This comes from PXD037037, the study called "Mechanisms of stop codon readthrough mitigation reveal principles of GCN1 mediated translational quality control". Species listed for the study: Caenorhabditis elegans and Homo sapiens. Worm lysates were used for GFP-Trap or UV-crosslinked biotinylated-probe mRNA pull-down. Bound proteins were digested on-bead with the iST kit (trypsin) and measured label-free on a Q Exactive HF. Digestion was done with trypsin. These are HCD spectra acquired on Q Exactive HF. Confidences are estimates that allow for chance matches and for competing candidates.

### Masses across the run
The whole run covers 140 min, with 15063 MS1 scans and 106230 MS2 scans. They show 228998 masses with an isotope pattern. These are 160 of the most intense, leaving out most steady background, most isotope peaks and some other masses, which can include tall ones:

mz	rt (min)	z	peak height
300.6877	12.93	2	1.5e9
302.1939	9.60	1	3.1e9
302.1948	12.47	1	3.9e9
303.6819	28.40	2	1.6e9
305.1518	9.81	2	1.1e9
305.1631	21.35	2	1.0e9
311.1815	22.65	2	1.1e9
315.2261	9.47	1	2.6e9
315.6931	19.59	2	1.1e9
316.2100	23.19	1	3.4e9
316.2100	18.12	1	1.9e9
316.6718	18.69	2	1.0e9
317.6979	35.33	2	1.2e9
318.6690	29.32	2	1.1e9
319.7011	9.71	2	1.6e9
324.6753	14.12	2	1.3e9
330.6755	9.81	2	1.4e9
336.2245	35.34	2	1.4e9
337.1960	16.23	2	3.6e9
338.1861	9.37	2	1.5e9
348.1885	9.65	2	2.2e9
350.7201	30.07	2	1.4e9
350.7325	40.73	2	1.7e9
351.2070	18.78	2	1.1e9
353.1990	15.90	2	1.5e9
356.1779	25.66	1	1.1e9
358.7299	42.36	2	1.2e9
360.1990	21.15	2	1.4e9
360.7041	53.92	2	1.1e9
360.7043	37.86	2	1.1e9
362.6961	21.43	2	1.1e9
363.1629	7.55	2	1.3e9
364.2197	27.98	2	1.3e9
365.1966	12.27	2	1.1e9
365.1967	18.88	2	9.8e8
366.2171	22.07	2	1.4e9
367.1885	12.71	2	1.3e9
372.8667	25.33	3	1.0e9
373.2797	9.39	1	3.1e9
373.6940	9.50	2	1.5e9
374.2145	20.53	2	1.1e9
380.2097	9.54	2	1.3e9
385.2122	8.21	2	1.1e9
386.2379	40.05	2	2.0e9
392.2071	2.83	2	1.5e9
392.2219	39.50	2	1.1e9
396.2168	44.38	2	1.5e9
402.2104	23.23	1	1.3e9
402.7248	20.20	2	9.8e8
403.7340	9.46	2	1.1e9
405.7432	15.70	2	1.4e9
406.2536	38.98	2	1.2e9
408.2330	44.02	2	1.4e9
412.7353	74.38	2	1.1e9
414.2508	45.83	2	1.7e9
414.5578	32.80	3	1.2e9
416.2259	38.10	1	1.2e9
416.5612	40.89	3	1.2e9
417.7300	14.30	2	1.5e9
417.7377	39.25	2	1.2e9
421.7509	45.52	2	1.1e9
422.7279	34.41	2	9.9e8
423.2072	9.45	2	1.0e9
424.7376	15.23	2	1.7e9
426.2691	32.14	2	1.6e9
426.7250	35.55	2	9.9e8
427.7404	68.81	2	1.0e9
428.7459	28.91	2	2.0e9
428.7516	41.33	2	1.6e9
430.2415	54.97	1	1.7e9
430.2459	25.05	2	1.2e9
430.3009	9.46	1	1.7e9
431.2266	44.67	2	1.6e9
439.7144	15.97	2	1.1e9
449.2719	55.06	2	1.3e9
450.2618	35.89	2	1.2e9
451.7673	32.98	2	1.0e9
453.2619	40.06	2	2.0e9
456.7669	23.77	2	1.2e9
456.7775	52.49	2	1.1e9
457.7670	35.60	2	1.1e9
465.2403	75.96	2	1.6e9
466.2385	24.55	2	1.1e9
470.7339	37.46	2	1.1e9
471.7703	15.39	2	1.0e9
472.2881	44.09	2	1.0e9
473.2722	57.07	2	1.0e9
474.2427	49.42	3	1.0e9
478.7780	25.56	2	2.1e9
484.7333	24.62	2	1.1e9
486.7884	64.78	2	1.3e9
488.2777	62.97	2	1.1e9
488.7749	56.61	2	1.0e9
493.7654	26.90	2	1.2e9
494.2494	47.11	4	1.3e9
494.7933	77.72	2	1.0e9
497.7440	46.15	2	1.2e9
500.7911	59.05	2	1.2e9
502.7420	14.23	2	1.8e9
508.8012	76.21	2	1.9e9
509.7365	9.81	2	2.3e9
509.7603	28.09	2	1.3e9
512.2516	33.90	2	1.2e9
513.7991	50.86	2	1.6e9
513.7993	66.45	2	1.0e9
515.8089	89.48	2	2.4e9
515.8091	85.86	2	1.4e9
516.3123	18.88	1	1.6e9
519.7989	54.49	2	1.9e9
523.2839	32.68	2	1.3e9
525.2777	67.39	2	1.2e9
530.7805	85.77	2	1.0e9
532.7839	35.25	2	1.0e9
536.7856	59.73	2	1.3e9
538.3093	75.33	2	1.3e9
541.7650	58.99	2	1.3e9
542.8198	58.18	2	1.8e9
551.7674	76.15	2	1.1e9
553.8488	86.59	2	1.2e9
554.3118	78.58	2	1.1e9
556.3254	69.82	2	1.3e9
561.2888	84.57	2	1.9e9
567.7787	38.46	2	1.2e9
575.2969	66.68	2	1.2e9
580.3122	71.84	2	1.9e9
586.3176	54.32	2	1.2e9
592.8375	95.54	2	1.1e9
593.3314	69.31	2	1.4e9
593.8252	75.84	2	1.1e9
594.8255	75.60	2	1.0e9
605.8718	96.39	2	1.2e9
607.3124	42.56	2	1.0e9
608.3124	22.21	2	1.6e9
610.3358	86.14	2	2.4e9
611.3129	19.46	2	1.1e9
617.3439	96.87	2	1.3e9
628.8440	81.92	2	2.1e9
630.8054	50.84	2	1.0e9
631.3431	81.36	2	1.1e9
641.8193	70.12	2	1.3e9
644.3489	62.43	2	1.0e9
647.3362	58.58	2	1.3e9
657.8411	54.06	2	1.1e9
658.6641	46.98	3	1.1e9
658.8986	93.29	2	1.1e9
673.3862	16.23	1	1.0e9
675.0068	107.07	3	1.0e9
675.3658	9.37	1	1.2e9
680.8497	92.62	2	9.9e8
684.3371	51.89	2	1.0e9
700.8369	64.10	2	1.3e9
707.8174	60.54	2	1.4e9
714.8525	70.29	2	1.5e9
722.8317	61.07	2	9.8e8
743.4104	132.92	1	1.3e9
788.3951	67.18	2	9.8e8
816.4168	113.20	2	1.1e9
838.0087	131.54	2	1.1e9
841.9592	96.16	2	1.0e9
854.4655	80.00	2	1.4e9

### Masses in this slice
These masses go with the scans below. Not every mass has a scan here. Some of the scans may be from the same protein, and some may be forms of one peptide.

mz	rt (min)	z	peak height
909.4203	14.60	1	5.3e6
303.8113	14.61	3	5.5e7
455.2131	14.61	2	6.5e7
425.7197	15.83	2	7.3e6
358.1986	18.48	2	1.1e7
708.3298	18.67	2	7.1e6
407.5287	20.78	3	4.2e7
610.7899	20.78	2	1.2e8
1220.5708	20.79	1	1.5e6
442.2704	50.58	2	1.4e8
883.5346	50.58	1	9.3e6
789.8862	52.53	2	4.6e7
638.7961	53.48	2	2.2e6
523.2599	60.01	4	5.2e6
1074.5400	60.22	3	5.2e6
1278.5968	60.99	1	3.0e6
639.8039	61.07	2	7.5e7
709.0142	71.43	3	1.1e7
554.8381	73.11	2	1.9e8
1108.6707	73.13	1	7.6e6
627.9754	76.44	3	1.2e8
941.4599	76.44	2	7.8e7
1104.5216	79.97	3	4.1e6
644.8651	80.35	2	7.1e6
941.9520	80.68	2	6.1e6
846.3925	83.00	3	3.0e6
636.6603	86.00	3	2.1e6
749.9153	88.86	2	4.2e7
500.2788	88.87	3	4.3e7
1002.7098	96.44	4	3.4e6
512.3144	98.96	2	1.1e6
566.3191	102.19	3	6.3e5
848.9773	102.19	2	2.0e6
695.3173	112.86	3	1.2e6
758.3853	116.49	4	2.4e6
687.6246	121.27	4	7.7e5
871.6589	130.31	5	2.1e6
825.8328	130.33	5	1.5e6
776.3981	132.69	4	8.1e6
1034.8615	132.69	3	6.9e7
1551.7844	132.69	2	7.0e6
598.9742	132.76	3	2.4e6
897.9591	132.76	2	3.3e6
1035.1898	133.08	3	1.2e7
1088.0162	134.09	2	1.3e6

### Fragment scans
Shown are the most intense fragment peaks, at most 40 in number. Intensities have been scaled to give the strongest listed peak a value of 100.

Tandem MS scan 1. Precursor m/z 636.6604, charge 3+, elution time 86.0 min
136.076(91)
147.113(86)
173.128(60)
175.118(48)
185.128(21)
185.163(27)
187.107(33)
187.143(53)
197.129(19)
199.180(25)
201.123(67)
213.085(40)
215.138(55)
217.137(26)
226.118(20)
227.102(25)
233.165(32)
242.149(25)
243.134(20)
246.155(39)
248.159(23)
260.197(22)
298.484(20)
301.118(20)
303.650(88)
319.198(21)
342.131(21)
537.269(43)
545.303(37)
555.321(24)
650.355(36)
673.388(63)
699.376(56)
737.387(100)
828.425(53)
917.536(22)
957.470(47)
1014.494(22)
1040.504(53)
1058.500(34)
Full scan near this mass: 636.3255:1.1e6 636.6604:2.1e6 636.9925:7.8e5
Plausible peptides:
1. NSDRLIEETISIAM[Oxidation]ATK (prob. 99%)
Peaks accounted for:
* 147.113 = y1
* 248.159 = y2
* 319.198 = y3
* 537.269 = y5
* 650.355 = y6
* 737.387 = y7
* 699.376 = b6
* 828.425 = b7
* 957.470 = b8
* 1058.500 = b9
* 673.388 = y7-CH4SO
* 1040.504 = b9-H2O

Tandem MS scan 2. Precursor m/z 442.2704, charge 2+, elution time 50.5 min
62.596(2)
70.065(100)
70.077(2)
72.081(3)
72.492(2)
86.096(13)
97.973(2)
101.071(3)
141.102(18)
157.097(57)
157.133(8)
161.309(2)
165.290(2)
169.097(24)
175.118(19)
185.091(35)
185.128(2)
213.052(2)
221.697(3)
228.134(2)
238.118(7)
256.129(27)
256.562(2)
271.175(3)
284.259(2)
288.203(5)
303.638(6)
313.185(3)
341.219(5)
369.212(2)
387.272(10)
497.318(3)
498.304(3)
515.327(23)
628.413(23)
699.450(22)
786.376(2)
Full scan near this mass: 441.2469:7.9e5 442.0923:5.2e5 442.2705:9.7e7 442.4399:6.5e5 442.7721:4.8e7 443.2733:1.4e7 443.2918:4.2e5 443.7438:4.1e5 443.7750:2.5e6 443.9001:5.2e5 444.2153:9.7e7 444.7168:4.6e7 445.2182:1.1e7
Plausible peptides:
1. SPALQVLR (prob. 99%)
Peaks accounted for:
* 175.118 = y1
* 288.203 = y2
* 387.272 = y3
* 515.327 = y4
* 628.413 = y5
* 699.450 = y6
* 185.091 = b2
* 256.129 = b3
* 369.212 = b4
* 271.175 = y2-NH3
* 497.318 = y4-H2O
* 498.304 = y4-NH3
* 238.118 = b3-H2O
* 157.097 = a2
* 228.134 = a3
* 341.219 = a4
* 141.102 = int(PA-CO)
* 157.133 = int(AL-CO)
* 169.097 = int(PA)
* 185.128 = int(AL)
* 313.185 = int(ALQ)
* 70.065 = imm(P)
* 72.081 = imm(V)
* 86.096 = imm(L/I)
* 101.071 = imm(Q)

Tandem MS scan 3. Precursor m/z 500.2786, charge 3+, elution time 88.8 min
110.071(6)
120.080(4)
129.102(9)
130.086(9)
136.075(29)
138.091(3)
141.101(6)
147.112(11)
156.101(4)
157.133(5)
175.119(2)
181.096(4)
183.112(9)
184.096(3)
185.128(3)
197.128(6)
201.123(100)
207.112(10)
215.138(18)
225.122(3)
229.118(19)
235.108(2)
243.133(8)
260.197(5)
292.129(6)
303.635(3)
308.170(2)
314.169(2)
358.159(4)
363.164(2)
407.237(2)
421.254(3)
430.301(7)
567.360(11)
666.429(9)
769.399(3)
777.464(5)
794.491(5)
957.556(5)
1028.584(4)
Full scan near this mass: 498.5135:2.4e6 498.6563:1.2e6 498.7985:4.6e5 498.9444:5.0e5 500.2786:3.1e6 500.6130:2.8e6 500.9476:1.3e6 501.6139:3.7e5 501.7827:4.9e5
Plausible peptides:
1. DLELAYQVHGLLK (prob. 99%)
Peaks accounted for:
* 147.112 = y1
* 260.197 = y2
* 430.301 = y4
* 567.360 = y5
* 666.429 = y6
* 794.491 = y7
* 957.556 = y8
* 1028.584 = y9
* 229.118 = b2
* 358.159 = b3
* 129.102 = y1-H2O
* 130.086 = y1-NH3
* 777.464 = y7-NH3
* 201.123 = a2
* 157.133 = int(LA-CO)
* 185.128 = int(LA)
* 207.112 = int(AY-CO)
* 215.138 = int(LE-CO)
* 225.122 = int(LE-H2O)
* 235.108 = int(AY)
* 243.133 = int(LE)
* 292.129 = int(YQ)
* 308.170 = int(HGL)
* 314.169 = int(ELA)
* 363.164 = int(AYQ)
* 407.237 = int(VHGL)
* 421.254 = int(HGLL)
* 110.071 = imm(H)
* 136.075 = imm(Y)

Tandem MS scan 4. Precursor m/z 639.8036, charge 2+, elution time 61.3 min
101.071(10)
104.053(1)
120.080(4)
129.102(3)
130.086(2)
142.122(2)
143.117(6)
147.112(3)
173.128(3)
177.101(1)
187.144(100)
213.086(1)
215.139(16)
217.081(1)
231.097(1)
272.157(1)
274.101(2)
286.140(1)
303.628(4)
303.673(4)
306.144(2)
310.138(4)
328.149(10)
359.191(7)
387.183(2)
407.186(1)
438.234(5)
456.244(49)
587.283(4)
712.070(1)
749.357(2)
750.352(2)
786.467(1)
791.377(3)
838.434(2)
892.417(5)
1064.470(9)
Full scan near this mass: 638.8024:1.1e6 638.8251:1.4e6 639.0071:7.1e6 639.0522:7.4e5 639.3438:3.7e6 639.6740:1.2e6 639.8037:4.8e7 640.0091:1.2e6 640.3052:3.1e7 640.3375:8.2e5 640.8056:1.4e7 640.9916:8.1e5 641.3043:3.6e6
Plausible peptides:
1. TLGDTGFMPPDK (prob. 99%)
Peaks accounted for:
* 147.112 = y1
* 359.191 = y3
* 456.244 = y4
* 587.283 = y5
* 791.377 = y7
* 892.417 = y8
* 1064.470 = y10
* 215.139 = b2
* 272.157 = b3
* 387.183 = b4
* 129.102 = y1-H2O
* 130.086 = y1-NH3
* 438.234 = y4-H2O
* 187.144 = a2
* 213.086 = int(PD)
* 217.081 = int(DT)
* 274.101 = int(GDT)
* 286.140 = int(LGD)
* 306.144 = int(TGF)
* 310.138 = int(PPD)
* 104.053 = imm(M)
* 120.080 = imm(F)

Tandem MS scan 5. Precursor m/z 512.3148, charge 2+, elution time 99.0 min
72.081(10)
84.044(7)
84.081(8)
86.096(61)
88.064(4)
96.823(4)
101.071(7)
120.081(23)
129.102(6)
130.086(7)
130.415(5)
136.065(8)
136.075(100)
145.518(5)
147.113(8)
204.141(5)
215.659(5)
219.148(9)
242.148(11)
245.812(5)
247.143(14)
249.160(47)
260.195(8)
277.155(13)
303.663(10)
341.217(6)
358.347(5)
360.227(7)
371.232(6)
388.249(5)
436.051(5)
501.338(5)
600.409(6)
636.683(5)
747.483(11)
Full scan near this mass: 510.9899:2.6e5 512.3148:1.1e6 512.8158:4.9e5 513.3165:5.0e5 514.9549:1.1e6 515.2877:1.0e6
Plausible peptides:
1. YLFVLQLK (prob. 95%)
Peaks accounted for:
* 147.113 = y1
* 260.195 = y2
* 388.249 = y3
* 501.338 = y4
* 600.409 = y5
* 747.483 = y6
* 277.155 = b2
* 129.102 = y1-H2O
* 130.086 = y1-NH3
* 371.232 = y3-NH3
* 249.160 = a2
* 219.148 = int(FV-CO)
* 242.148 = int(LQ)
* 247.143 = int(FV)
* 341.217 = int(VLQ)
* 360.227 = int(LFV)
* 72.081 = imm(V)
* 84.044 = imm(Q-NH3)
* 84.081 = imm(K-NH3)
* 86.096 = imm(L/I)
* 101.071 = imm(Q)
* 120.081 = imm(F)
* 136.075 = imm(Y)

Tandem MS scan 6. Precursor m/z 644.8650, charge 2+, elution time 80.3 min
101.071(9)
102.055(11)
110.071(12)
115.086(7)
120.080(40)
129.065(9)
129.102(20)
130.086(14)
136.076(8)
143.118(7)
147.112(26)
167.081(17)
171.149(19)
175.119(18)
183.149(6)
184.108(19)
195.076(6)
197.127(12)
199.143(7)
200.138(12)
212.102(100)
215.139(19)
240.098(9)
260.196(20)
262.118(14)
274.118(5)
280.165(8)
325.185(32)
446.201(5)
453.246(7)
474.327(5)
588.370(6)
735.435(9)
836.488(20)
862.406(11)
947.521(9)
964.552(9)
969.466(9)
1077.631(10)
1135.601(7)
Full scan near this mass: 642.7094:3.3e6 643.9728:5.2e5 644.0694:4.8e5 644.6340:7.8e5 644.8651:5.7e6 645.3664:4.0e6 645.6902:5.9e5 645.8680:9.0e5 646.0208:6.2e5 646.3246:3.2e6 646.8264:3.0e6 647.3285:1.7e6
Plausible peptides:
1. PNLQTFNTILK (prob. 99%)
Peaks accounted for:
* 147.112 = y1
* 260.196 = y2
* 474.327 = y4
* 588.370 = y5
* 735.435 = y6
* 836.488 = y7
* 964.552 = y8
* 1077.631 = y9
* 212.102 = b2
* 325.185 = b3
* 453.246 = b4
* 129.102 = y1-H2O
* 130.086 = y1-NH3
* 947.521 = y8-NH3
* 195.076 = b2-NH3
* 184.108 = a2
* 197.127 = int(TI-H2O)
* 215.139 = int(TI)
* 262.118 = int(FN)
* 101.071 = imm(Q)
* 120.080 = imm(F)

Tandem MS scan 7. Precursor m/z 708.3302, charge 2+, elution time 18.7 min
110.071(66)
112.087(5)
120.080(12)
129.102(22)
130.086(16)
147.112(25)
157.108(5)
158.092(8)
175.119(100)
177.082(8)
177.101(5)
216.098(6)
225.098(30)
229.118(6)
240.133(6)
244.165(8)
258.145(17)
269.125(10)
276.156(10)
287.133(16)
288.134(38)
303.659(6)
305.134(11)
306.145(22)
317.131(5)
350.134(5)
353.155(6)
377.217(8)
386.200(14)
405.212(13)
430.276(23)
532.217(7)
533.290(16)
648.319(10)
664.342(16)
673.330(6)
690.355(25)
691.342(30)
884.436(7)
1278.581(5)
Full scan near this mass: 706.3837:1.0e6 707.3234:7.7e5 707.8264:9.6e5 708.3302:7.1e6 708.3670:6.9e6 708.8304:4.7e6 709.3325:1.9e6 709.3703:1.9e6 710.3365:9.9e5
Plausible peptides: no confident match

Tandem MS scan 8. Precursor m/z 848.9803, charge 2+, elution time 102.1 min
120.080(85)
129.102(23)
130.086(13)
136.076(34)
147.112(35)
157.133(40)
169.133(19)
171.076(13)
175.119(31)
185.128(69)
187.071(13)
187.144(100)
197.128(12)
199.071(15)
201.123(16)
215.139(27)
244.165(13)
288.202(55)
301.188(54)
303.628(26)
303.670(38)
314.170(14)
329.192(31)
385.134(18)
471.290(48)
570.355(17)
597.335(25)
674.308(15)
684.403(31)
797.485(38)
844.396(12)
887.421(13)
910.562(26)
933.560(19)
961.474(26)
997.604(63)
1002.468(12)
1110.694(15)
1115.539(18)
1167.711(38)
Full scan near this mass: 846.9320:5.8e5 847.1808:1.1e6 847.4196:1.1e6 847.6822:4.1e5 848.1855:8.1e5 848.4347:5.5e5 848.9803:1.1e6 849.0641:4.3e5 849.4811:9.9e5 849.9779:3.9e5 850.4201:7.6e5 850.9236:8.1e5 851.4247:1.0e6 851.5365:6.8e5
Plausible peptides:
1. LAESEGLSLLNVGIGPK (prob. 90%)
Peaks accounted for:
* 147.112 = y1
* 244.165 = y2
* 301.188 = y3
* 471.290 = y5
* 570.355 = y6
* 684.403 = y7
* 797.485 = y8
* 910.562 = y9
* 997.604 = y10
* 1110.694 = y11
* 1167.711 = y12
* 185.128 = b2
* 314.170 = b3
* 129.102 = y1-H2O
* 130.086 = y1-NH3
* 157.133 = a2
* 187.071 = int(EG)
* 201.123 = int(LS)

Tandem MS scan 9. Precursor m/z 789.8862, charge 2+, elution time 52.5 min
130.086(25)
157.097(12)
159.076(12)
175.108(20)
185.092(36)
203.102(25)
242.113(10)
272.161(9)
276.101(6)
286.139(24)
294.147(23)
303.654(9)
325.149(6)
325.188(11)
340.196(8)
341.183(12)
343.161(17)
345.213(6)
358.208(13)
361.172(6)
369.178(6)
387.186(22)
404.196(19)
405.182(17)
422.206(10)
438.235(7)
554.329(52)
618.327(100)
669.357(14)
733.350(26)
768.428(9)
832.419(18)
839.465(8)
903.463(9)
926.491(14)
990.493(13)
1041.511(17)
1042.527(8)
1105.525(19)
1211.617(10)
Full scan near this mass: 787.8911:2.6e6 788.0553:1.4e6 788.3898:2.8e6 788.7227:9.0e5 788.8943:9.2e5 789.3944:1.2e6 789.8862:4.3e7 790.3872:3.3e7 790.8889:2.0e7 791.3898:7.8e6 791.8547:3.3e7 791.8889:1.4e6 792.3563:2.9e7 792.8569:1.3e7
Plausible peptides:
1. TTTGLDSAVDPVQM[Oxidation]K (prob. 99%)
Peaks accounted for:
* 294.147 = y2
* 422.206 = y3
* 618.327 = y5
* 733.350 = y6
* 832.419 = y7
* 903.463 = y8
* 990.493 = y9
* 1105.525 = y10
* 203.102 = b2
* 361.172 = b4
* 130.086 = y1-NH3
* 358.208 = y3-CH4SO
* 404.196 = y3-H2O
* 405.182 = y3-NH3
* 554.329 = y5-CH4SO
* 669.357 = y6-CH4SO
* 768.428 = y7-CH4SO
* 839.465 = y8-CH4SO
* 926.491 = y9-CH4SO
* 1211.617 = y12-CH4SO
* 185.092 = b2-H2O
* 286.139 = b3-H2O
* 343.161 = b4-H2O
* 175.108 = a2
* 159.076 = int(TG)
* 272.161 = int(TGL)
* 276.101 = int(QM[Oxidation])
* 325.188 = int(PVQ)
* 387.186 = int(TGLD)

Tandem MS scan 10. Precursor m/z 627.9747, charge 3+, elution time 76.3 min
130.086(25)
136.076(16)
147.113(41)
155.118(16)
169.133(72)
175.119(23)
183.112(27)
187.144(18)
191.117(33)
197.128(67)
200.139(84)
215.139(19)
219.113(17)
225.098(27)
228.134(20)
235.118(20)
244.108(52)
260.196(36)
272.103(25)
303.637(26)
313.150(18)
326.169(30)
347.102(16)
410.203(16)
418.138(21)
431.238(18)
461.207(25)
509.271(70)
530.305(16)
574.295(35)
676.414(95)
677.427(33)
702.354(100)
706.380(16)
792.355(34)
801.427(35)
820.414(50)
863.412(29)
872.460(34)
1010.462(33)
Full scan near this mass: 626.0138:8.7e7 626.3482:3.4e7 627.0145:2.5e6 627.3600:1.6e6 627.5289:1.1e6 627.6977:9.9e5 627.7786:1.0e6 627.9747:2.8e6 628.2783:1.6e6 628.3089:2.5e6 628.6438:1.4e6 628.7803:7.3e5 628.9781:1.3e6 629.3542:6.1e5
Plausible peptides:
1. HPPELQVAFADC[Carbamidomethyl]AADIK (prob. 99%)
Peaks accounted for:
* 147.113 = y1
* 260.196 = y2
* 792.355 = y7
* 1010.462 = y9
* 235.118 = b2
* 461.207 = b4
* 574.295 = b5
* 702.354 = b6
* 801.427 = b7
* 872.460 = b8
* 130.086 = y1-NH3
* 347.102 = int(ADC[Carbamidomethyl])
* 418.138 = int(ADC[Carbamidomethyl]A)

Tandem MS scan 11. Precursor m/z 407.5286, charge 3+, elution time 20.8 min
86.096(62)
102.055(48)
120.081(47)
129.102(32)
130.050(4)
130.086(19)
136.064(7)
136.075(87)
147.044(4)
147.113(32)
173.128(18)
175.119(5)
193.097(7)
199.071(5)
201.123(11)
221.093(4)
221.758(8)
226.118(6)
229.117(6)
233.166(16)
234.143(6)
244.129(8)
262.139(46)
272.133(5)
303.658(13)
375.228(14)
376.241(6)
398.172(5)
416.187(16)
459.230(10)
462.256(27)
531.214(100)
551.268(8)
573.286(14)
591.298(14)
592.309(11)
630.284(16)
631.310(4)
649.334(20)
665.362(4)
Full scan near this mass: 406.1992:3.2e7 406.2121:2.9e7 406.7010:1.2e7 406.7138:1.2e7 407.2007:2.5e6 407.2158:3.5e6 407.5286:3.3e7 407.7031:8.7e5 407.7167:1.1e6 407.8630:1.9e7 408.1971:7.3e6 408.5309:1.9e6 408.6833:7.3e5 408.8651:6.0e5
Plausible peptides:
1. DRGSDVESLDK (prob. 99%)
Peaks accounted for:
* 147.113 = y1
* 262.139 = y2
* 462.256 = y4
* 591.298 = y5
* 272.133 = b2
* 416.187 = b4
* 531.214 = b5
* 630.284 = b6
* 129.102 = y1-H2O
* 130.086 = y1-NH3
* 244.129 = y2-H2O
* 573.286 = y5-H2O
* 173.128 = int(SL-CO)
* 201.123 = int(SL)
* 229.117 = int(VE)
* 86.096 = imm(L/I)
* 102.055 = imm(E)

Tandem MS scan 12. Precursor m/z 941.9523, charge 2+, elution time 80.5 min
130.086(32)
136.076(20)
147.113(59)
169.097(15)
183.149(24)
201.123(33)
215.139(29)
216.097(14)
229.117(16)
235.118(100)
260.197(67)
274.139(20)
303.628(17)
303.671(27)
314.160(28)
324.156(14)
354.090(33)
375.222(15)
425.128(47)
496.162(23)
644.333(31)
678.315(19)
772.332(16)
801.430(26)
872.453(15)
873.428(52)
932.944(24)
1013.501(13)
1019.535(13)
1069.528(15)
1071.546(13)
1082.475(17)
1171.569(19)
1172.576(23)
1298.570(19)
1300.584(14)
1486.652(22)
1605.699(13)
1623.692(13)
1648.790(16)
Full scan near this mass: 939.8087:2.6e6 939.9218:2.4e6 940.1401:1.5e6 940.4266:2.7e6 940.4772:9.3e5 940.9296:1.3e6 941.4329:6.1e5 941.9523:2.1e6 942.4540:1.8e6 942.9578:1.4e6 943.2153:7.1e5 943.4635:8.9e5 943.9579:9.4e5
Plausible peptides: unassigned

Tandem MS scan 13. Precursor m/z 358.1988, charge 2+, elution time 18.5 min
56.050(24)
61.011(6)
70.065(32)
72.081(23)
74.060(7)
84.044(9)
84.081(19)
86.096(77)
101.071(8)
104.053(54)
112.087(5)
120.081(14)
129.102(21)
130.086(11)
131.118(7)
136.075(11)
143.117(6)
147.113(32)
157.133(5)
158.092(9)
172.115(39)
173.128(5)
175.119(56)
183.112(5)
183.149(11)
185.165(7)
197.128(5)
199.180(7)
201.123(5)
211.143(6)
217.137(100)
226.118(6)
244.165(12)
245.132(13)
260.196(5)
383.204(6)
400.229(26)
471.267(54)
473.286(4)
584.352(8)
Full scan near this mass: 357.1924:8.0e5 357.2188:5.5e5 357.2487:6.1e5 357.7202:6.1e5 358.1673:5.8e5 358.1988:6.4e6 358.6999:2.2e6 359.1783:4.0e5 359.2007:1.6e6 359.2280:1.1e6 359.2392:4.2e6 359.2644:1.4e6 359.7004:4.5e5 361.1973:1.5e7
Plausible peptides:
1. MLAPGAR (prob. 40%)
2. MALPGAR (prob. 35%)
3. other (prob. 25%)
These differ by one swap of neighbours.
Peaks accounted for, assuming the first:
* 175.119 = y1
* 400.229 = y4
* 471.267 = y5
* 584.352 = y6
* 245.132 = b2
* 158.092 = y1-NH3
* 383.204 = y4-NH3
* 217.137 = a2
* 226.118 = int(APG)
* 70.065 = imm(P)
* 86.096 = imm(L/I)
* 104.053 = imm(M)
* 112.087 = imm(R-NH3)

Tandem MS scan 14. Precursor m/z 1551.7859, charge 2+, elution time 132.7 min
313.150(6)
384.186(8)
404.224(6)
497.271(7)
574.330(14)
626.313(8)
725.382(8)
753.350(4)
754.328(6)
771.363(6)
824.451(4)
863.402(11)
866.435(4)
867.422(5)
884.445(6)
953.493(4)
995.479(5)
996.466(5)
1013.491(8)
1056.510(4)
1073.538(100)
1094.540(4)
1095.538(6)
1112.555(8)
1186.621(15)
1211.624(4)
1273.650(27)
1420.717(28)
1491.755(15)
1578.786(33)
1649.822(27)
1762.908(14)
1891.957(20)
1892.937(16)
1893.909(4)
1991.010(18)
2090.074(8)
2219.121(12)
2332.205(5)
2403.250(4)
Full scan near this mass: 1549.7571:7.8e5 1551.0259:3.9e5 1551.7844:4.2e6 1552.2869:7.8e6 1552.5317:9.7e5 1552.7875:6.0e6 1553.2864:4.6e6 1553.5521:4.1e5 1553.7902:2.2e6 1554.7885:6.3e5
Plausible peptides:
1. VSNSPSQAIEVVELASAFSLPIC[Carbamidomethyl]EGLTQR (prob. 99%)
Peaks accounted for:
* 404.224 = y3
* 574.330 = y5
* 863.402 = y7
* 1073.538 = y9
* 1186.621 = y10
* 1273.650 = y11
* 1420.717 = y12
* 1491.755 = y13
* 1578.786 = y14
* 1649.822 = y15
* 1762.908 = y16
* 1891.957 = y17
* 1991.010 = y18
* 2090.074 = y19
* 2219.121 = y20
* 2332.205 = y21
* 2403.250 = y22
* 771.363 = b8
* 884.445 = b9
* 1013.491 = b10
* 1112.555 = b11
* 1211.624 = b12
* 1056.510 = y9-NH3
* 753.350 = b8-H2O
* 754.328 = b8-NH3
* 866.435 = b9-H2O
* 867.422 = b9-NH3
* 995.479 = b10-H2O
* 996.466 = b10-NH3
* 1094.540 = b11-H2O
* 1095.538 = b11-NH3
* 313.150 = int(PSQ)
* 384.186 = int(PSQA)
* 497.271 = int(PSQAI)
* 626.313 = int(PSQAIE)

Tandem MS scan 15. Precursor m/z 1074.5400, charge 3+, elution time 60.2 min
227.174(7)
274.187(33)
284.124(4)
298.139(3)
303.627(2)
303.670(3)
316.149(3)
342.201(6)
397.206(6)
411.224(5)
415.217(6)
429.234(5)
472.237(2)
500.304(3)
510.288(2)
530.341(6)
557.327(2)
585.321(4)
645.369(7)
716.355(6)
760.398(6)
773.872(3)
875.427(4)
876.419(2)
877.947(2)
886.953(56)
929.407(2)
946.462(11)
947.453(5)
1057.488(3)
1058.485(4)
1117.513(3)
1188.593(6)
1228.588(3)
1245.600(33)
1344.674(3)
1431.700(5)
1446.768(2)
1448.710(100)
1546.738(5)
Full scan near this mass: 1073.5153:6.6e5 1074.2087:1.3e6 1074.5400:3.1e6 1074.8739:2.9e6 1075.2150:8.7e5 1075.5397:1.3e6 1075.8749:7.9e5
Plausible peptides: unidentified

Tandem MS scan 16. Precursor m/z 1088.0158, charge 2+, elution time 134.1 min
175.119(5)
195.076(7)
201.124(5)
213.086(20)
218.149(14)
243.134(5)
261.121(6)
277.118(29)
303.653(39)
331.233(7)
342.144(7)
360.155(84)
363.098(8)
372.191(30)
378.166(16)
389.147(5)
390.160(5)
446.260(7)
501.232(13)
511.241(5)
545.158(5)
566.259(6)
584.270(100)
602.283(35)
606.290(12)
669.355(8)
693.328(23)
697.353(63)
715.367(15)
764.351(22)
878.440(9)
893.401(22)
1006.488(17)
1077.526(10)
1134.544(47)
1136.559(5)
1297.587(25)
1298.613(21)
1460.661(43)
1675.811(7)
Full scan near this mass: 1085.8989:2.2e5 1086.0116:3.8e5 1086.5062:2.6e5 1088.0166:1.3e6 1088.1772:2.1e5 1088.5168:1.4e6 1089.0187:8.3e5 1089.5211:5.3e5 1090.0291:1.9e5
Plausible peptides:
1. [Gln->pyro-Glu]-QIFETIYYGALEASC[Carbamidomethyl]DLAK (prob. 99%)
Peaks accounted for:
* 218.149 = y2
* 331.233 = y3
* 446.260 = y4
* 606.290 = y5
* 693.328 = y6
* 764.351 = y7
* 893.401 = y8
* 1006.488 = y9
* 1077.526 = y10
* 1134.544 = y11
* 1297.587 = y12
* 1460.661 = y13
* 372.191 = b3
* 501.232 = b4
* 602.283 = b5
* 715.367 = b6
* 878.440 = b7
* 201.124 = y2-NH3
* 584.270 = b5-H2O
* 697.353 = b6-H2O
* 243.134 = int(LE)
* 277.118 = int(FE)
* 360.155 = int(FET-H2O)
* 363.098 = int(SC[Carbamidomethyl]D)
* 378.166 = int(FET)
* 389.147 = int(C[Carbamidomethyl]DL)

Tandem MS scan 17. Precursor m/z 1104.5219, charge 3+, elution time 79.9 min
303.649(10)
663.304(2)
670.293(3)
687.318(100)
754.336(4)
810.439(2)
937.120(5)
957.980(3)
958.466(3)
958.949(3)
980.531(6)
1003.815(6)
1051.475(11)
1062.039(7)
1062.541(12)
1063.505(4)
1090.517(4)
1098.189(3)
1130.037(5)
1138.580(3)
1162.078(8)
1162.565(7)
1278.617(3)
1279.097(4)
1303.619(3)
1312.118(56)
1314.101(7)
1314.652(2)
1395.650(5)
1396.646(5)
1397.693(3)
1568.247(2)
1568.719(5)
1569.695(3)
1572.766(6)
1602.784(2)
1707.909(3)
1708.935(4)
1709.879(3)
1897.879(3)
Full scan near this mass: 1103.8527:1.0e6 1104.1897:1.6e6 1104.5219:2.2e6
Plausible peptides:
1. AGGDAEPRPAEPPAWAGGARPGPGVWDPNWDR at M+2 (prob. 60%)
2. other (prob. 40%)
Peaks accounted for:
* 687.318 = y5
* 1395.650 = y12
* 1130.037 = y21++
* 1278.617 = y24++
* 754.336 = b8
* 1051.475 = b11
* 957.980 = b20++
* 1312.118 = b27++
* 1568.247 = b31++
* 670.293 = y5-NH3
* 1897.879 = b20-NH3
* 1303.619 = b27-NH3++
* 1098.189 = precursor-NH3+++
* 1396.646 = y12 isotope

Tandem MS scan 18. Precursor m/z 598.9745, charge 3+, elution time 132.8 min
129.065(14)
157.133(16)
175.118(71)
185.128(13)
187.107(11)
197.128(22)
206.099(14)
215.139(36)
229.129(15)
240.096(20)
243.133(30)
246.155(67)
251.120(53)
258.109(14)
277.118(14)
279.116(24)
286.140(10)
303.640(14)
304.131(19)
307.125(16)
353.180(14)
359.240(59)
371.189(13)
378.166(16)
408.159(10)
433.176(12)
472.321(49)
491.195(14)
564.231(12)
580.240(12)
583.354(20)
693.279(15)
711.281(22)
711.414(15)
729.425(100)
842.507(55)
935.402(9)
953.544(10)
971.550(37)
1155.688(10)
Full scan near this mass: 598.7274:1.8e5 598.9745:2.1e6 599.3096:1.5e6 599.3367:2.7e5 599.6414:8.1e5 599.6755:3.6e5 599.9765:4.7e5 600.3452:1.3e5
Plausible peptides:
1. MFETMAIEIEQLLAR (prob. 99%)
Peaks accounted for:
* 175.118 = y1
* 246.155 = y2
* 359.240 = y3
* 472.321 = y4
* 729.425 = y6
* 842.507 = y7
* 971.550 = y8
* 279.116 = b2
* 408.159 = b3
* 711.281 = b6
* 229.129 = y2-NH3
* 583.354 = y5-NH3
* 711.414 = y6-H2O
* 953.544 = y8-H2O
* 491.195 = b4-H2O
* 693.279 = b6-H2O
* 935.402 = b8-H2O
* 251.120 = a2
* 157.133 = int(AI-CO)
* 185.128 = int(AI)
* 215.139 = int(IE-CO)
* 240.096 = int(EQ-H2O)
* 243.133 = int(IE)
* 258.109 = int(EQ)
* 277.118 = int(FE)
* 304.131 = int(TMA)
* 353.180 = int(IEQ-H2O)
* 371.189 = int(IEQ)
* 378.166 = int(FET)
* 433.176 = int(ETMA)

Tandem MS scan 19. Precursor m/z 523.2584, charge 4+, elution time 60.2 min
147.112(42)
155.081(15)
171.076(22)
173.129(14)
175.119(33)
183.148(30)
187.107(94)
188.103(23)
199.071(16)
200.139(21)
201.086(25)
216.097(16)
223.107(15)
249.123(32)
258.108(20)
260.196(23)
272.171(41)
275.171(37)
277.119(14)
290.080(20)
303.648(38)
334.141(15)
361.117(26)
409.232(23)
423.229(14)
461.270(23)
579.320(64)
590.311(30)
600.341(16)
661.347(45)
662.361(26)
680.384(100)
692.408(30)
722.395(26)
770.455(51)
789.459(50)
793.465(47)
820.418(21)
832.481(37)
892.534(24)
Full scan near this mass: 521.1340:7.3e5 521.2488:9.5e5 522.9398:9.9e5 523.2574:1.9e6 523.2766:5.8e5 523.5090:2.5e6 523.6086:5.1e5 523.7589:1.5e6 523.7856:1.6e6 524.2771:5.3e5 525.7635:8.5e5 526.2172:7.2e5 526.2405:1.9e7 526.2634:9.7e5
Plausible peptides:
1. ERHVSIQEAESYAESVGAK (prob. 90%)
Peaks accounted for:
* 147.112 = y1
* 275.171 = y3
* 461.270 = y5
* 590.311 = y6
* 661.347 = y7
* 722.395 = b6
* 200.139 = y2-H2O

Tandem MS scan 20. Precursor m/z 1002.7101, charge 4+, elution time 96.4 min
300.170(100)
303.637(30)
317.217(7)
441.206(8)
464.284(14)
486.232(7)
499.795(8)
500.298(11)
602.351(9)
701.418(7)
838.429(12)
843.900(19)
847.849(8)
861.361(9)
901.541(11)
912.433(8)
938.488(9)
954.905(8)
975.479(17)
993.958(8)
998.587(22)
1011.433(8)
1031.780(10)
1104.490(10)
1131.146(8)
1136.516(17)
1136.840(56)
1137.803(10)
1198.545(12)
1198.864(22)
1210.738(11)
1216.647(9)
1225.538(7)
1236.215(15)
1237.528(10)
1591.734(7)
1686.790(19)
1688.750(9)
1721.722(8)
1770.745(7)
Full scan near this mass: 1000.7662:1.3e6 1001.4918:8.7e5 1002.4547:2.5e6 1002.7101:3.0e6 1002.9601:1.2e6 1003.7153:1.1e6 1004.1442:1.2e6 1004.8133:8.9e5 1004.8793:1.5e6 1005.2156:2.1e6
Plausible peptides:
1. LWLGEPEGTATDRWYDEYHPEEDLQHTASDFVAK at M+2 (prob. 90%)
Peaks accounted for:
* 317.217 = y3
* 464.284 = y4
* 838.429 = y8
* 975.479 = y9
* 1216.647 = y11
* 1686.790 = y15
* 843.900 = y15++
* 912.433 = y16++
* 993.958 = y17++
* 1136.516 = y29+++
* 1198.545 = y31+++
* 1236.215 = y32+++
* 300.170 = b2
* 486.232 = int(WLGE)

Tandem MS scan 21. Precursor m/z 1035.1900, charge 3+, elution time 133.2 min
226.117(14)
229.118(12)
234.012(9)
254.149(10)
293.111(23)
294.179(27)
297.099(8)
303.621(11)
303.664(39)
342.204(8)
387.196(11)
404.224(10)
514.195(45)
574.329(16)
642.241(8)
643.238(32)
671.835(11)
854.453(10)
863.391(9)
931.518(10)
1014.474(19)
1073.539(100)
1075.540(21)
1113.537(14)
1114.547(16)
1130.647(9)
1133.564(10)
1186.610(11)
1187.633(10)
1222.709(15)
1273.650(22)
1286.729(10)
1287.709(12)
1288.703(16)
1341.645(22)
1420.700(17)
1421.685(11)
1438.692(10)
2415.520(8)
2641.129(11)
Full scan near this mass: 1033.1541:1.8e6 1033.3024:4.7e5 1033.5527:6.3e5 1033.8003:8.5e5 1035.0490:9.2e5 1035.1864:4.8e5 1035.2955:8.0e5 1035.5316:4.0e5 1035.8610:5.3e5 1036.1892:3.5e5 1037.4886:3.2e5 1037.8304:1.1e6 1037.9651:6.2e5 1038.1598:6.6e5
Relative to scan 14, the neutral mass is about 0.99 Da heavier. Recurring here: scan 14's y3, y5, y7, y9, y10, y11 and y12. Moved by the same mass: that scan's b10 to 1014.474, b11 to 1113.537.
Plausible peptides:
1. VSN[Deamidated]SPSQAIEVVELASAFSLPIC[Carbamidomethyl]EGLTQR (prob. 50%)
2. VSNSPSQ[Deamidated]AIEVVELASAFSLPIC[Carbamidomethyl]EGLTQR (prob. 25%)
3. other (prob. 25%)
Positional isomers that this scan does not fully resolve.
Peaks accounted for, assuming the first:
* 404.224 = y3
* 574.329 = y5
* 863.391 = y7
* 1073.539 = y9
* 1186.610 = y10
* 1273.650 = y11
* 1420.700 = y12
* 1014.474 = b10
* 1113.537 = b11
* 1341.645 = b13
* 387.196 = y3-NH3
* 342.204 = int(IEV)
* 1114.547 = b11 isotope

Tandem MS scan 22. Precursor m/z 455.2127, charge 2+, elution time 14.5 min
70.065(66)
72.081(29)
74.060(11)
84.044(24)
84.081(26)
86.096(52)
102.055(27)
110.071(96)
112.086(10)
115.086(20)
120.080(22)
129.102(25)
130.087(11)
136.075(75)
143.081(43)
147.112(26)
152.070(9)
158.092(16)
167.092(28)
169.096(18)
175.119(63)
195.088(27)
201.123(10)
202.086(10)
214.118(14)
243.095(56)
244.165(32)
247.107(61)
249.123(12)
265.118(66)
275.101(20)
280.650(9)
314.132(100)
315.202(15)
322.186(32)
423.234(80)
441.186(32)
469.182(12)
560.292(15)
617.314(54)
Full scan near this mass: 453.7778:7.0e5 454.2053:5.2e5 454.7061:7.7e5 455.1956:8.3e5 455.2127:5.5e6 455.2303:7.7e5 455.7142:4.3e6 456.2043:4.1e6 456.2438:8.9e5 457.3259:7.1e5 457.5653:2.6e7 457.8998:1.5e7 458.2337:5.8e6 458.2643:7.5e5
Plausible peptides:
1. EYGHTFR (prob. 99%)
Peaks accounted for:
* 175.119 = y1
* 322.186 = y2
* 423.234 = y3
* 560.292 = y4
* 280.650 = y4++
* 617.314 = y5
* 158.092 = y1-NH3
* 275.101 = b2-H2O
* 469.182 = b4-H2O
* 102.055 = a1
* 265.118 = a2
* 167.092 = int(GH-CO)
* 195.088 = int(GH)
* 249.123 = int(TF)
* 74.060 = imm(T)
* 84.044 = imm(E-H2O)
* 110.071 = imm(H)
* 112.086 = imm(R-NH3)
* 120.080 = imm(F)
* 136.075 = imm(Y)

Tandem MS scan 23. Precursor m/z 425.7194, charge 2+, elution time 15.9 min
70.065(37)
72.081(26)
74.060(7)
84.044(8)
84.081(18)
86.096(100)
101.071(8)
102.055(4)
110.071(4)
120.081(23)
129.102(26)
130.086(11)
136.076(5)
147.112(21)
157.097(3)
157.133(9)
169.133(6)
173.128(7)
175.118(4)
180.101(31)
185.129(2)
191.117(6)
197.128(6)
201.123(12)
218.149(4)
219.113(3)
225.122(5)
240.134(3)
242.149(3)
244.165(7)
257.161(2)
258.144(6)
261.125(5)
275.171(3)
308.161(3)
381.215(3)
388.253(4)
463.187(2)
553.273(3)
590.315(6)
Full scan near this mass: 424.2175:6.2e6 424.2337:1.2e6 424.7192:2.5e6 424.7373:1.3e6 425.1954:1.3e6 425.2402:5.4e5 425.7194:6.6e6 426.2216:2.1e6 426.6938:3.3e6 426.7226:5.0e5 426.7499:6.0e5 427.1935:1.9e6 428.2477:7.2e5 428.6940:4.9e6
Plausible peptides:
1. LM[Oxidation]SDLQK (prob. 99%)
Peaks accounted for:
* 147.112 = y1
* 275.171 = y2
* 388.253 = y3
* 590.315 = y5
* 261.125 = b2
* 463.187 = b4
* 129.102 = y1-H2O
* 130.086 = y1-NH3
* 257.161 = y2-H2O
* 258.144 = y2-NH3
* 197.128 = b2-CH4SO
* 84.044 = imm(Q-NH3)
* 84.081 = imm(K-NH3)
* 86.096 = imm(L/I)
* 101.071 = imm(Q)

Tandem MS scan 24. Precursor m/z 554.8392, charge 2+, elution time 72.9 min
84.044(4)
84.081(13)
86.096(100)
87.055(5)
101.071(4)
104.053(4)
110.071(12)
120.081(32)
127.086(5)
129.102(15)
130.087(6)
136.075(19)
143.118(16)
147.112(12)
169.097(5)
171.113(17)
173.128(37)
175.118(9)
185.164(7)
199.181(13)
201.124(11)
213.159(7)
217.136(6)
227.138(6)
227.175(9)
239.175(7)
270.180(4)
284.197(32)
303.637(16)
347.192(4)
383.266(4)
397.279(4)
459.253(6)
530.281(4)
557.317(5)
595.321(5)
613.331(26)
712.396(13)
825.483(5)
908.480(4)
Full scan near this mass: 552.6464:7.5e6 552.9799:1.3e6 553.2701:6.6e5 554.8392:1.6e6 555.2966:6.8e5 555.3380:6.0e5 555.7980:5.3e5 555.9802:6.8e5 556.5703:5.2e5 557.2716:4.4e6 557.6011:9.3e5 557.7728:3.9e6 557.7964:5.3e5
Plausible peptides:
1. GILLVGPPGTGK (prob. 99%)
Peaks accounted for:
* 147.112 = y1
* 459.253 = y5
* 613.331 = y7
* 712.396 = y8
* 825.483 = y9
* 171.113 = b2
* 284.197 = b3
* 397.279 = b4
* 129.102 = y1-H2O
* 130.087 = y1-NH3
* 595.321 = y7-H2O
* 143.118 = a2
* 185.164 = int(LV-CO)
* 199.181 = int(IL-CO)
* 213.159 = int(LV)
* 227.175 = int(IL)
* 270.180 = int(LVG)
* 383.266 = int(LLVG)
* 84.081 = imm(K-NH3)
* 86.096 = imm(L/I)

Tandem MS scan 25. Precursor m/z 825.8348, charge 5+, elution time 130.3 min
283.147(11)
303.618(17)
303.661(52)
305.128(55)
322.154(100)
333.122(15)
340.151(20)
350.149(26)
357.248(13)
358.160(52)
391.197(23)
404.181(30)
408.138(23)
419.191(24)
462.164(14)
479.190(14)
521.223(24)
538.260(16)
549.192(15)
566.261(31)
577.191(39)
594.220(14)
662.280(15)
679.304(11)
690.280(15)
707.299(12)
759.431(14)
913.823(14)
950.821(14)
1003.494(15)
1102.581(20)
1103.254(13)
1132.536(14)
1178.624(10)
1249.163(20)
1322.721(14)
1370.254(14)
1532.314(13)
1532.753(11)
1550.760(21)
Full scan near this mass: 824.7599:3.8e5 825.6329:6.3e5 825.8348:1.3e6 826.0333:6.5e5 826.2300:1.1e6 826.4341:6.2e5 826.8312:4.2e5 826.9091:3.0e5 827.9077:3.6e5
Plausible peptides:
1. WYEDLIPSAYFPHSQTM[Oxidation]IHLLQALDVANRLEVIPK at M+1 (prob. 55%)
2. other (prob. 45%)
Peaks accounted for:
* 357.248 = y3
* 1370.254 = y24++
* 913.823 = y24+++
* 350.149 = b2
* 479.190 = b3
* 594.220 = b4
* 707.299 = b5
* 322.154 = a2
* 679.304 = a5
* 340.151 = int(EDL-H2O)
* 358.160 = int(EDL)
* 408.138 = int(YED)
* 419.191 = int(PSAY)
* 521.223 = int(YEDL)
* 566.261 = int(PSAYF)

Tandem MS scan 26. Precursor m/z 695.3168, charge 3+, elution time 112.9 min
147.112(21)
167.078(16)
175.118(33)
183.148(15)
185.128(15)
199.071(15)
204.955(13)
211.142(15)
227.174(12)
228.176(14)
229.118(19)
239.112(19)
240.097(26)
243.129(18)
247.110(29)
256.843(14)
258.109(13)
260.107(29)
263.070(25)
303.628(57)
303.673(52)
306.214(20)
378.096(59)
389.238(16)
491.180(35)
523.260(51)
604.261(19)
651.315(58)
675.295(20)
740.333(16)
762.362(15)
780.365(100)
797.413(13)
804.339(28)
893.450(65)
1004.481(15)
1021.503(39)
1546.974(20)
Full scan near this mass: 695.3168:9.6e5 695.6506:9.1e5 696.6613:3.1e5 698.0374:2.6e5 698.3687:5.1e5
Plausible peptides:
1. M[Oxidation]DDLLAEMQQIEQSNFR (prob. 99%)
Peaks accounted for:
* 175.118 = y1
* 523.260 = y4
* 651.315 = y5
* 780.365 = y6
* 893.450 = y7
* 1021.503 = y8
* 263.070 = b2
* 378.096 = b3
* 491.180 = b4
* 604.261 = b5
* 675.295 = b6
* 804.339 = b7
* 762.362 = y6-H2O
* 1004.481 = y8-NH3
* 199.071 = b2-CH4SO
* 185.128 = int(LA)
* 227.174 = int(LL)
* 229.118 = int(DL)
* 240.097 = int(EQ-H2O)
* 258.109 = int(EQ)
* 260.107 = int(MQ)

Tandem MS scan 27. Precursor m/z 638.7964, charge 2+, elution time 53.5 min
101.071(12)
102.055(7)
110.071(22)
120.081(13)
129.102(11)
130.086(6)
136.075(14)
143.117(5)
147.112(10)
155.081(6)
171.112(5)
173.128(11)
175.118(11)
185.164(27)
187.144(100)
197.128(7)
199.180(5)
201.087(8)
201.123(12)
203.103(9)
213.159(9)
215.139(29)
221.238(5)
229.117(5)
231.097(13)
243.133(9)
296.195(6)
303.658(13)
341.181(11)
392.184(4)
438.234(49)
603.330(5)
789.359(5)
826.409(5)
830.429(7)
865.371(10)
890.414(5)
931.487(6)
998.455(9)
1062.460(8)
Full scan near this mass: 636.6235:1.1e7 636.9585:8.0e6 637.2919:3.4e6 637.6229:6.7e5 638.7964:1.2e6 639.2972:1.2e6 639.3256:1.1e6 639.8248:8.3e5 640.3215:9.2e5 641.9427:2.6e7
Relative to scan 4, this peptide measures about 2.01 Da lighter. Shared peaks include that scan's b2 and y1. Shifted by that mass: scan 4's y7 to 789.359, y8 to 890.414, y10 to 1062.460.
Plausible peptides:
1. TLGDTGFM[Oxidation]PPD[Dehydrated]K (prob. 85%)
2. other (prob. 15%)
Peaks accounted for:
* 147.112 = y1
* 341.181 = y3
* 438.234 = y4
* 789.359 = y7
* 890.414 = y8
* 1062.460 = y10
* 215.139 = b2
* 129.102 = y1-H2O
* 130.086 = y1-NH3
* 826.409 = y8-CH4SO
* 998.455 = y10-CH4SO
* 197.128 = b2-H2O
* 187.144 = a2
* 143.117 = int(LG-CO)
* 171.112 = int(LG)
* 120.081 = imm(F)

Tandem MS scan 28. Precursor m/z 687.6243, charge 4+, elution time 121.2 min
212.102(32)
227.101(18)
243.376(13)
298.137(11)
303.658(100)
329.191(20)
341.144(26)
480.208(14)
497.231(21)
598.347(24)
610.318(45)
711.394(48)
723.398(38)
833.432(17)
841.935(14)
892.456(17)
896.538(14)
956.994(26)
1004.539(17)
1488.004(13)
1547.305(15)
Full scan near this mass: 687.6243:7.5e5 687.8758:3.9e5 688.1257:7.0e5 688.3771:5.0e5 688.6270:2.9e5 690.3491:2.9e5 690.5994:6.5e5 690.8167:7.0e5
Plausible peptides:
1. PNEGVIIIGATNFPEALDNALIRPGR (prob. 90%)
Peaks accounted for:
* 329.191 = y3
* 896.538 = y8
* 598.347 = y11++
* 711.394 = y13++
* 212.102 = b2
* 341.144 = b3
* 497.231 = b5
* 610.318 = b6
* 723.398 = b7
* 833.432 = y15-NH3++
* 480.208 = b5-NH3
* 227.101 = int(PE)
* 298.137 = int(PEA)

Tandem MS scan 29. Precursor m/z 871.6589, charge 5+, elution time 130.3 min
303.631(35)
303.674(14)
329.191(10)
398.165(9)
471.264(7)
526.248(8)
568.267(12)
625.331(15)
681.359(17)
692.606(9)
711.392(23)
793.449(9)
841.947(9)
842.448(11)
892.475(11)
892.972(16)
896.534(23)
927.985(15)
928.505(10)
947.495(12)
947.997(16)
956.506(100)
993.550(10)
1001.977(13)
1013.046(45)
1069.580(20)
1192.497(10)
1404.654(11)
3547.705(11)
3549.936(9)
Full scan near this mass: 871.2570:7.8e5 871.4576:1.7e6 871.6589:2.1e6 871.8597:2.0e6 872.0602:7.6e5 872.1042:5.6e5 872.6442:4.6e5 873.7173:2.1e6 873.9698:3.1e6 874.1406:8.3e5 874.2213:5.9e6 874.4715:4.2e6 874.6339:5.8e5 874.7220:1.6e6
Plausible peptides:
1. QTINQLLAEM[Oxidation]DGFKPNEGVIIIGATNFPEALDNALIRPGR at M+2 (prob. 85%)
2. other (prob. 15%)
Peaks accounted for:
* 329.191 = y3
* 896.534 = y8
* 711.392 = y13++
* 841.947 = y15++
* 892.475 = y16++
* 927.985 = y17++
* 956.506 = y18++
* 1013.046 = y19++
* 1069.580 = y20++
* 1001.977 = b18++
* 947.495 = y18-H2O++
* 947.997 = y18-NH3++
* 568.267 = b5-NH3
* 681.359 = b6-NH3
* 793.449 = b7-H2O
* 993.550 = b9-H2O
* 398.165 = int(PNEG)
* 526.248 = int(PEALD)
* 842.448 = y15++ isotope
* 892.972 = y16++ isotope

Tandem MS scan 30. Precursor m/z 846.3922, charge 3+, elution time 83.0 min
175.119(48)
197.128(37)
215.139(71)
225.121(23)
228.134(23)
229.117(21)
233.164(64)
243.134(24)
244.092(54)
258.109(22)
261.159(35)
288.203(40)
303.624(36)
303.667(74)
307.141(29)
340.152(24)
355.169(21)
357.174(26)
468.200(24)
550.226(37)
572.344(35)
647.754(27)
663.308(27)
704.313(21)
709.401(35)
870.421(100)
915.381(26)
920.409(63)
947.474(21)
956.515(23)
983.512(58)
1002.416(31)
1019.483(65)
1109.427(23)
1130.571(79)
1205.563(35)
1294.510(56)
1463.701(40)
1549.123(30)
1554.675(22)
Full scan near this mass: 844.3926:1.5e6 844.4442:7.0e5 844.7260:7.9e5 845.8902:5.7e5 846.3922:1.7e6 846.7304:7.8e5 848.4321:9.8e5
Plausible peptides:
1. ADARQEEDSYEIFIC[Carbamidomethyl]HAN[Deamidated]VIR (prob. 60%)
2. other (prob. 40%)
Peaks accounted for:
* 175.119 = y1
* 288.203 = y2
* 870.421 = y7
* 983.512 = y8
* 1130.571 = y9
* 258.109 = b3
* 915.381 = b8
* 1002.416 = b9
* 1294.510 = b11
* 647.754 = b11++
* 704.313 = b12++
* 1554.675 = b13

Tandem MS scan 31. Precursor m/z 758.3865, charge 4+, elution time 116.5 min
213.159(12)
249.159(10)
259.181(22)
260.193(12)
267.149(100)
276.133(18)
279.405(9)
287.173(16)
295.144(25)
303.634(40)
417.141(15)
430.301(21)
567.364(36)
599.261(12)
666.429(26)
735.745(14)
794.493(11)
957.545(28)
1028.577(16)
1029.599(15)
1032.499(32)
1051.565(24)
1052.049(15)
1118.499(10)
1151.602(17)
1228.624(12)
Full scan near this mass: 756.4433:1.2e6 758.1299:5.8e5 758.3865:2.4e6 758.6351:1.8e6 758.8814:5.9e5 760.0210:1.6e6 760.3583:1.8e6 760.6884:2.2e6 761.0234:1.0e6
Plausible peptides:
1. FFQSAM[Oxidation]SIC[Carbamidomethyl]SSLRDLELAYQVHGLLK at M+1 (prob. 90%)
Peaks accounted for:
* 260.193 = y2
* 430.301 = y4
* 567.364 = y5
* 666.429 = y6
* 794.493 = y7
* 957.545 = y8
* 1028.577 = y9
* 1051.565 = y18++
* 1151.602 = y20++
* 295.144 = b2
* 267.149 = a2
* 276.133 = int(FQ)

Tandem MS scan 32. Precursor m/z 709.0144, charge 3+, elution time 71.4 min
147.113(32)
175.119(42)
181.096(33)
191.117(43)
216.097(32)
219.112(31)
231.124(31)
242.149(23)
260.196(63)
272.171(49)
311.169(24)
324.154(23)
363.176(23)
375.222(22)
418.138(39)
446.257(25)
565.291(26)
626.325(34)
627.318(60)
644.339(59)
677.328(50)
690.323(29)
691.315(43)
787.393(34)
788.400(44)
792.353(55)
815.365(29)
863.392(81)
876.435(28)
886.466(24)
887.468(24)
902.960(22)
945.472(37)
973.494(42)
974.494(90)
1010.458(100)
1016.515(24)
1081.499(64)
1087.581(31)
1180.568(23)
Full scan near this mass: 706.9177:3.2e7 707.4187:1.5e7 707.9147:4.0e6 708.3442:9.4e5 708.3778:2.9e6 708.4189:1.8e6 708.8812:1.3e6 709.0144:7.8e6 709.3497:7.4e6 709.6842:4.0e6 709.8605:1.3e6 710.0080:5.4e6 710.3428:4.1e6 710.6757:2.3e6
Relative to scan 10, the neutral mass is about 243.12 Da heavier. The peaks in common include scan 10's y1, y2, y7 and y9. Shifted by that mass: scan 10's b6 to 945.472 (b8 here).
Plausible peptides:
1. DKHPPELQVAFADC[Carbamidomethyl]AADIK (prob. 99%)
Peaks accounted for:
* 147.113 = y1
* 260.196 = y2
* 375.222 = y3
* 446.257 = y4
* 677.328 = y6
* 792.353 = y7
* 863.392 = y8
* 1010.458 = y9
* 1081.499 = y10
* 1180.568 = y11
* 945.472 = b8
* 363.176 = b3-H2O
* 324.154 = int(PPE)
* 418.138 = int(ADC[Carbamidomethyl]A)

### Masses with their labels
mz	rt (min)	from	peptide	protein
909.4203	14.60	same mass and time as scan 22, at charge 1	EYGHTFR	PTCD3
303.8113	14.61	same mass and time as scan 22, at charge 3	EYGHTFR	PTCD3
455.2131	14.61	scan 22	EYGHTFR	PTCD3
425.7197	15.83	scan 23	LM[Oxidation]SDLQK	PUM3
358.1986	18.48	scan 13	MLAPGAR (only a guess)	-
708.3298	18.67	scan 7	not assigned	-
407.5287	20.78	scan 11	DRGSDVESLDK	YME1L1
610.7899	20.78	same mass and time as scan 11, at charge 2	DRGSDVESLDK	YME1L1
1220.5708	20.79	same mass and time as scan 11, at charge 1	DRGSDVESLDK	YME1L1
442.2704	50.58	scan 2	SPALQVLR	PTCD3
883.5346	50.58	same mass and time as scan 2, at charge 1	SPALQVLR	PTCD3
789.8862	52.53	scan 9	TTTGLDSAVDPVQM[Oxidation]K	YME1L1
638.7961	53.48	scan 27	TLGDTGFM[Oxidation]PPD[Dehydrated]K	PGAM5
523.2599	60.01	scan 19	ERHVSIQEAESYAESVGAK	RAB21
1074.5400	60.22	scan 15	not assigned	-
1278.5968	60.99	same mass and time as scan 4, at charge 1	TLGDTGFMPPDK	PGAM5
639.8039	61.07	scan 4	TLGDTGFMPPDK	PGAM5
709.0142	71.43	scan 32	DKHPPELQVAFADC[Carbamidomethyl]AADIK	PTCD3
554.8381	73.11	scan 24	GILLVGPPGTGK	YME1L1
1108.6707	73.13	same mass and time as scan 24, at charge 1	GILLVGPPGTGK	YME1L1
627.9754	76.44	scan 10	HPPELQVAFADC[Carbamidomethyl]AADIK	PTCD3
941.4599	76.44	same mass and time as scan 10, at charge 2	HPPELQVAFADC[Carbamidomethyl]AADIK	PTCD3
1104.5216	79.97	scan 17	AGGDAEPRPAEPPAWAGGARPGPGVWDPNWDR at M+2 (uncertain)	PGAM5, if the peptide is right
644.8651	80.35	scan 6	PNLQTFNTILK	PTCD3
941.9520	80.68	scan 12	not assigned	-
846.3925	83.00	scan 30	ADARQEEDSYEIFIC[Carbamidomethyl]HAN[Deamidated]VIR (uncertain)	PGAM5, if the peptide is right
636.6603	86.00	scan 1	NSDRLIEETISIAM[Oxidation]ATK	GOSR1
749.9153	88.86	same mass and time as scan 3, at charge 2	DLELAYQVHGLLK	PTCD3
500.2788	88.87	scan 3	DLELAYQVHGLLK	PTCD3
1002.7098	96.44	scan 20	LWLGEPEGTATDRWYDEYHPEEDLQHTASDFVAK at M+2	PEX5
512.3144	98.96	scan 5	YLFVLQLK	EPB41L5
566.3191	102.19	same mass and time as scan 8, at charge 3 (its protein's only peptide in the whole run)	LAESEGLSLLNVGIGPK	MUS81 (rests on one peptide)
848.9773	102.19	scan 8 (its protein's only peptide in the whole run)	LAESEGLSLLNVGIGPK	MUS81 (rests on one peptide)
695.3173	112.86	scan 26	M[Oxidation]DDLLAEMQQIEQSNFR	PEX5
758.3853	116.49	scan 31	FFQSAM[Oxidation]SIC[Carbamidomethyl]SSLRDLELAYQVHGLLK at M+1	PTCD3
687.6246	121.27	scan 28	PNEGVIIIGATNFPEALDNALIRPGR	YME1L1
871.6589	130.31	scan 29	QTINQLLAEM[Oxidation]DGFKPNEGVIIIGATNFPEALDNALIRPGR at M+2	YME1L1
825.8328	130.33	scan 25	WYEDLIPSAYFPHSQTM[Oxidation]IHLLQALDVANRLEVIPK at M+1 (uncertain)	PTCD3, if the peptide is right
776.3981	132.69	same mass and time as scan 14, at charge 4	VSNSPSQAIEVVELASAFSLPIC[Carbamidomethyl]EGLTQR	PTCD3
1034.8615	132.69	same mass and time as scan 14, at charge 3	VSNSPSQAIEVVELASAFSLPIC[Carbamidomethyl]EGLTQR	PTCD3
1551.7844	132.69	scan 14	VSNSPSQAIEVVELASAFSLPIC[Carbamidomethyl]EGLTQR	PTCD3
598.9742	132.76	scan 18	MFETMAIEIEQLLAR	GOSR1
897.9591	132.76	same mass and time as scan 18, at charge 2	MFETMAIEIEQLLAR	GOSR1
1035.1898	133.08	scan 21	VSN[Deamidated]SPSQAIEVVELASAFSLPIC[Carbamidomethyl]EGLTQR (uncertain)	PTCD3, if the peptide is right
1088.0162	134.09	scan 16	[Gln->pyro-Glu]-QIFETIYYGALEASC[Carbamidomethyl]DLAK	RRM1

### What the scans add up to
- Scans 1 and 18: 2 peptides of Golgi SNAP receptor complex member 1 (GOSR1, O95249, Homo sapiens). These scans cover residues 66-80 and 172-188 of its 250 residues.
- Scans 2, 3, 6, 10, 14, 22, 31 and 32: 8 peptides of Small ribosomal subunit protein mS39 (PTCD3, Q96EY7, Homo sapiens). These scans cover residues 330-340, 351-358, 415-440, 518-524, 538-556 and 620-648 of its 689 residues. Scans 21 and 25 may belong here too.
- Scans 9, 11, 24, 28 and 29: 5 peptides of ATP-dependent zinc metalloprotease YME1L1 (YME1L1, Q96TA2, Homo sapiens). These scans cover residues 243-253, 320-334, 374-385 and 458-497 of its 773 residues.
- Scans 20 and 26: 2 peptides of Peroxisomal targeting signal 1 receptor (PEX5, P50542, Homo sapiens). These scans cover residues 84-100 and 171-204 of its 639 residues.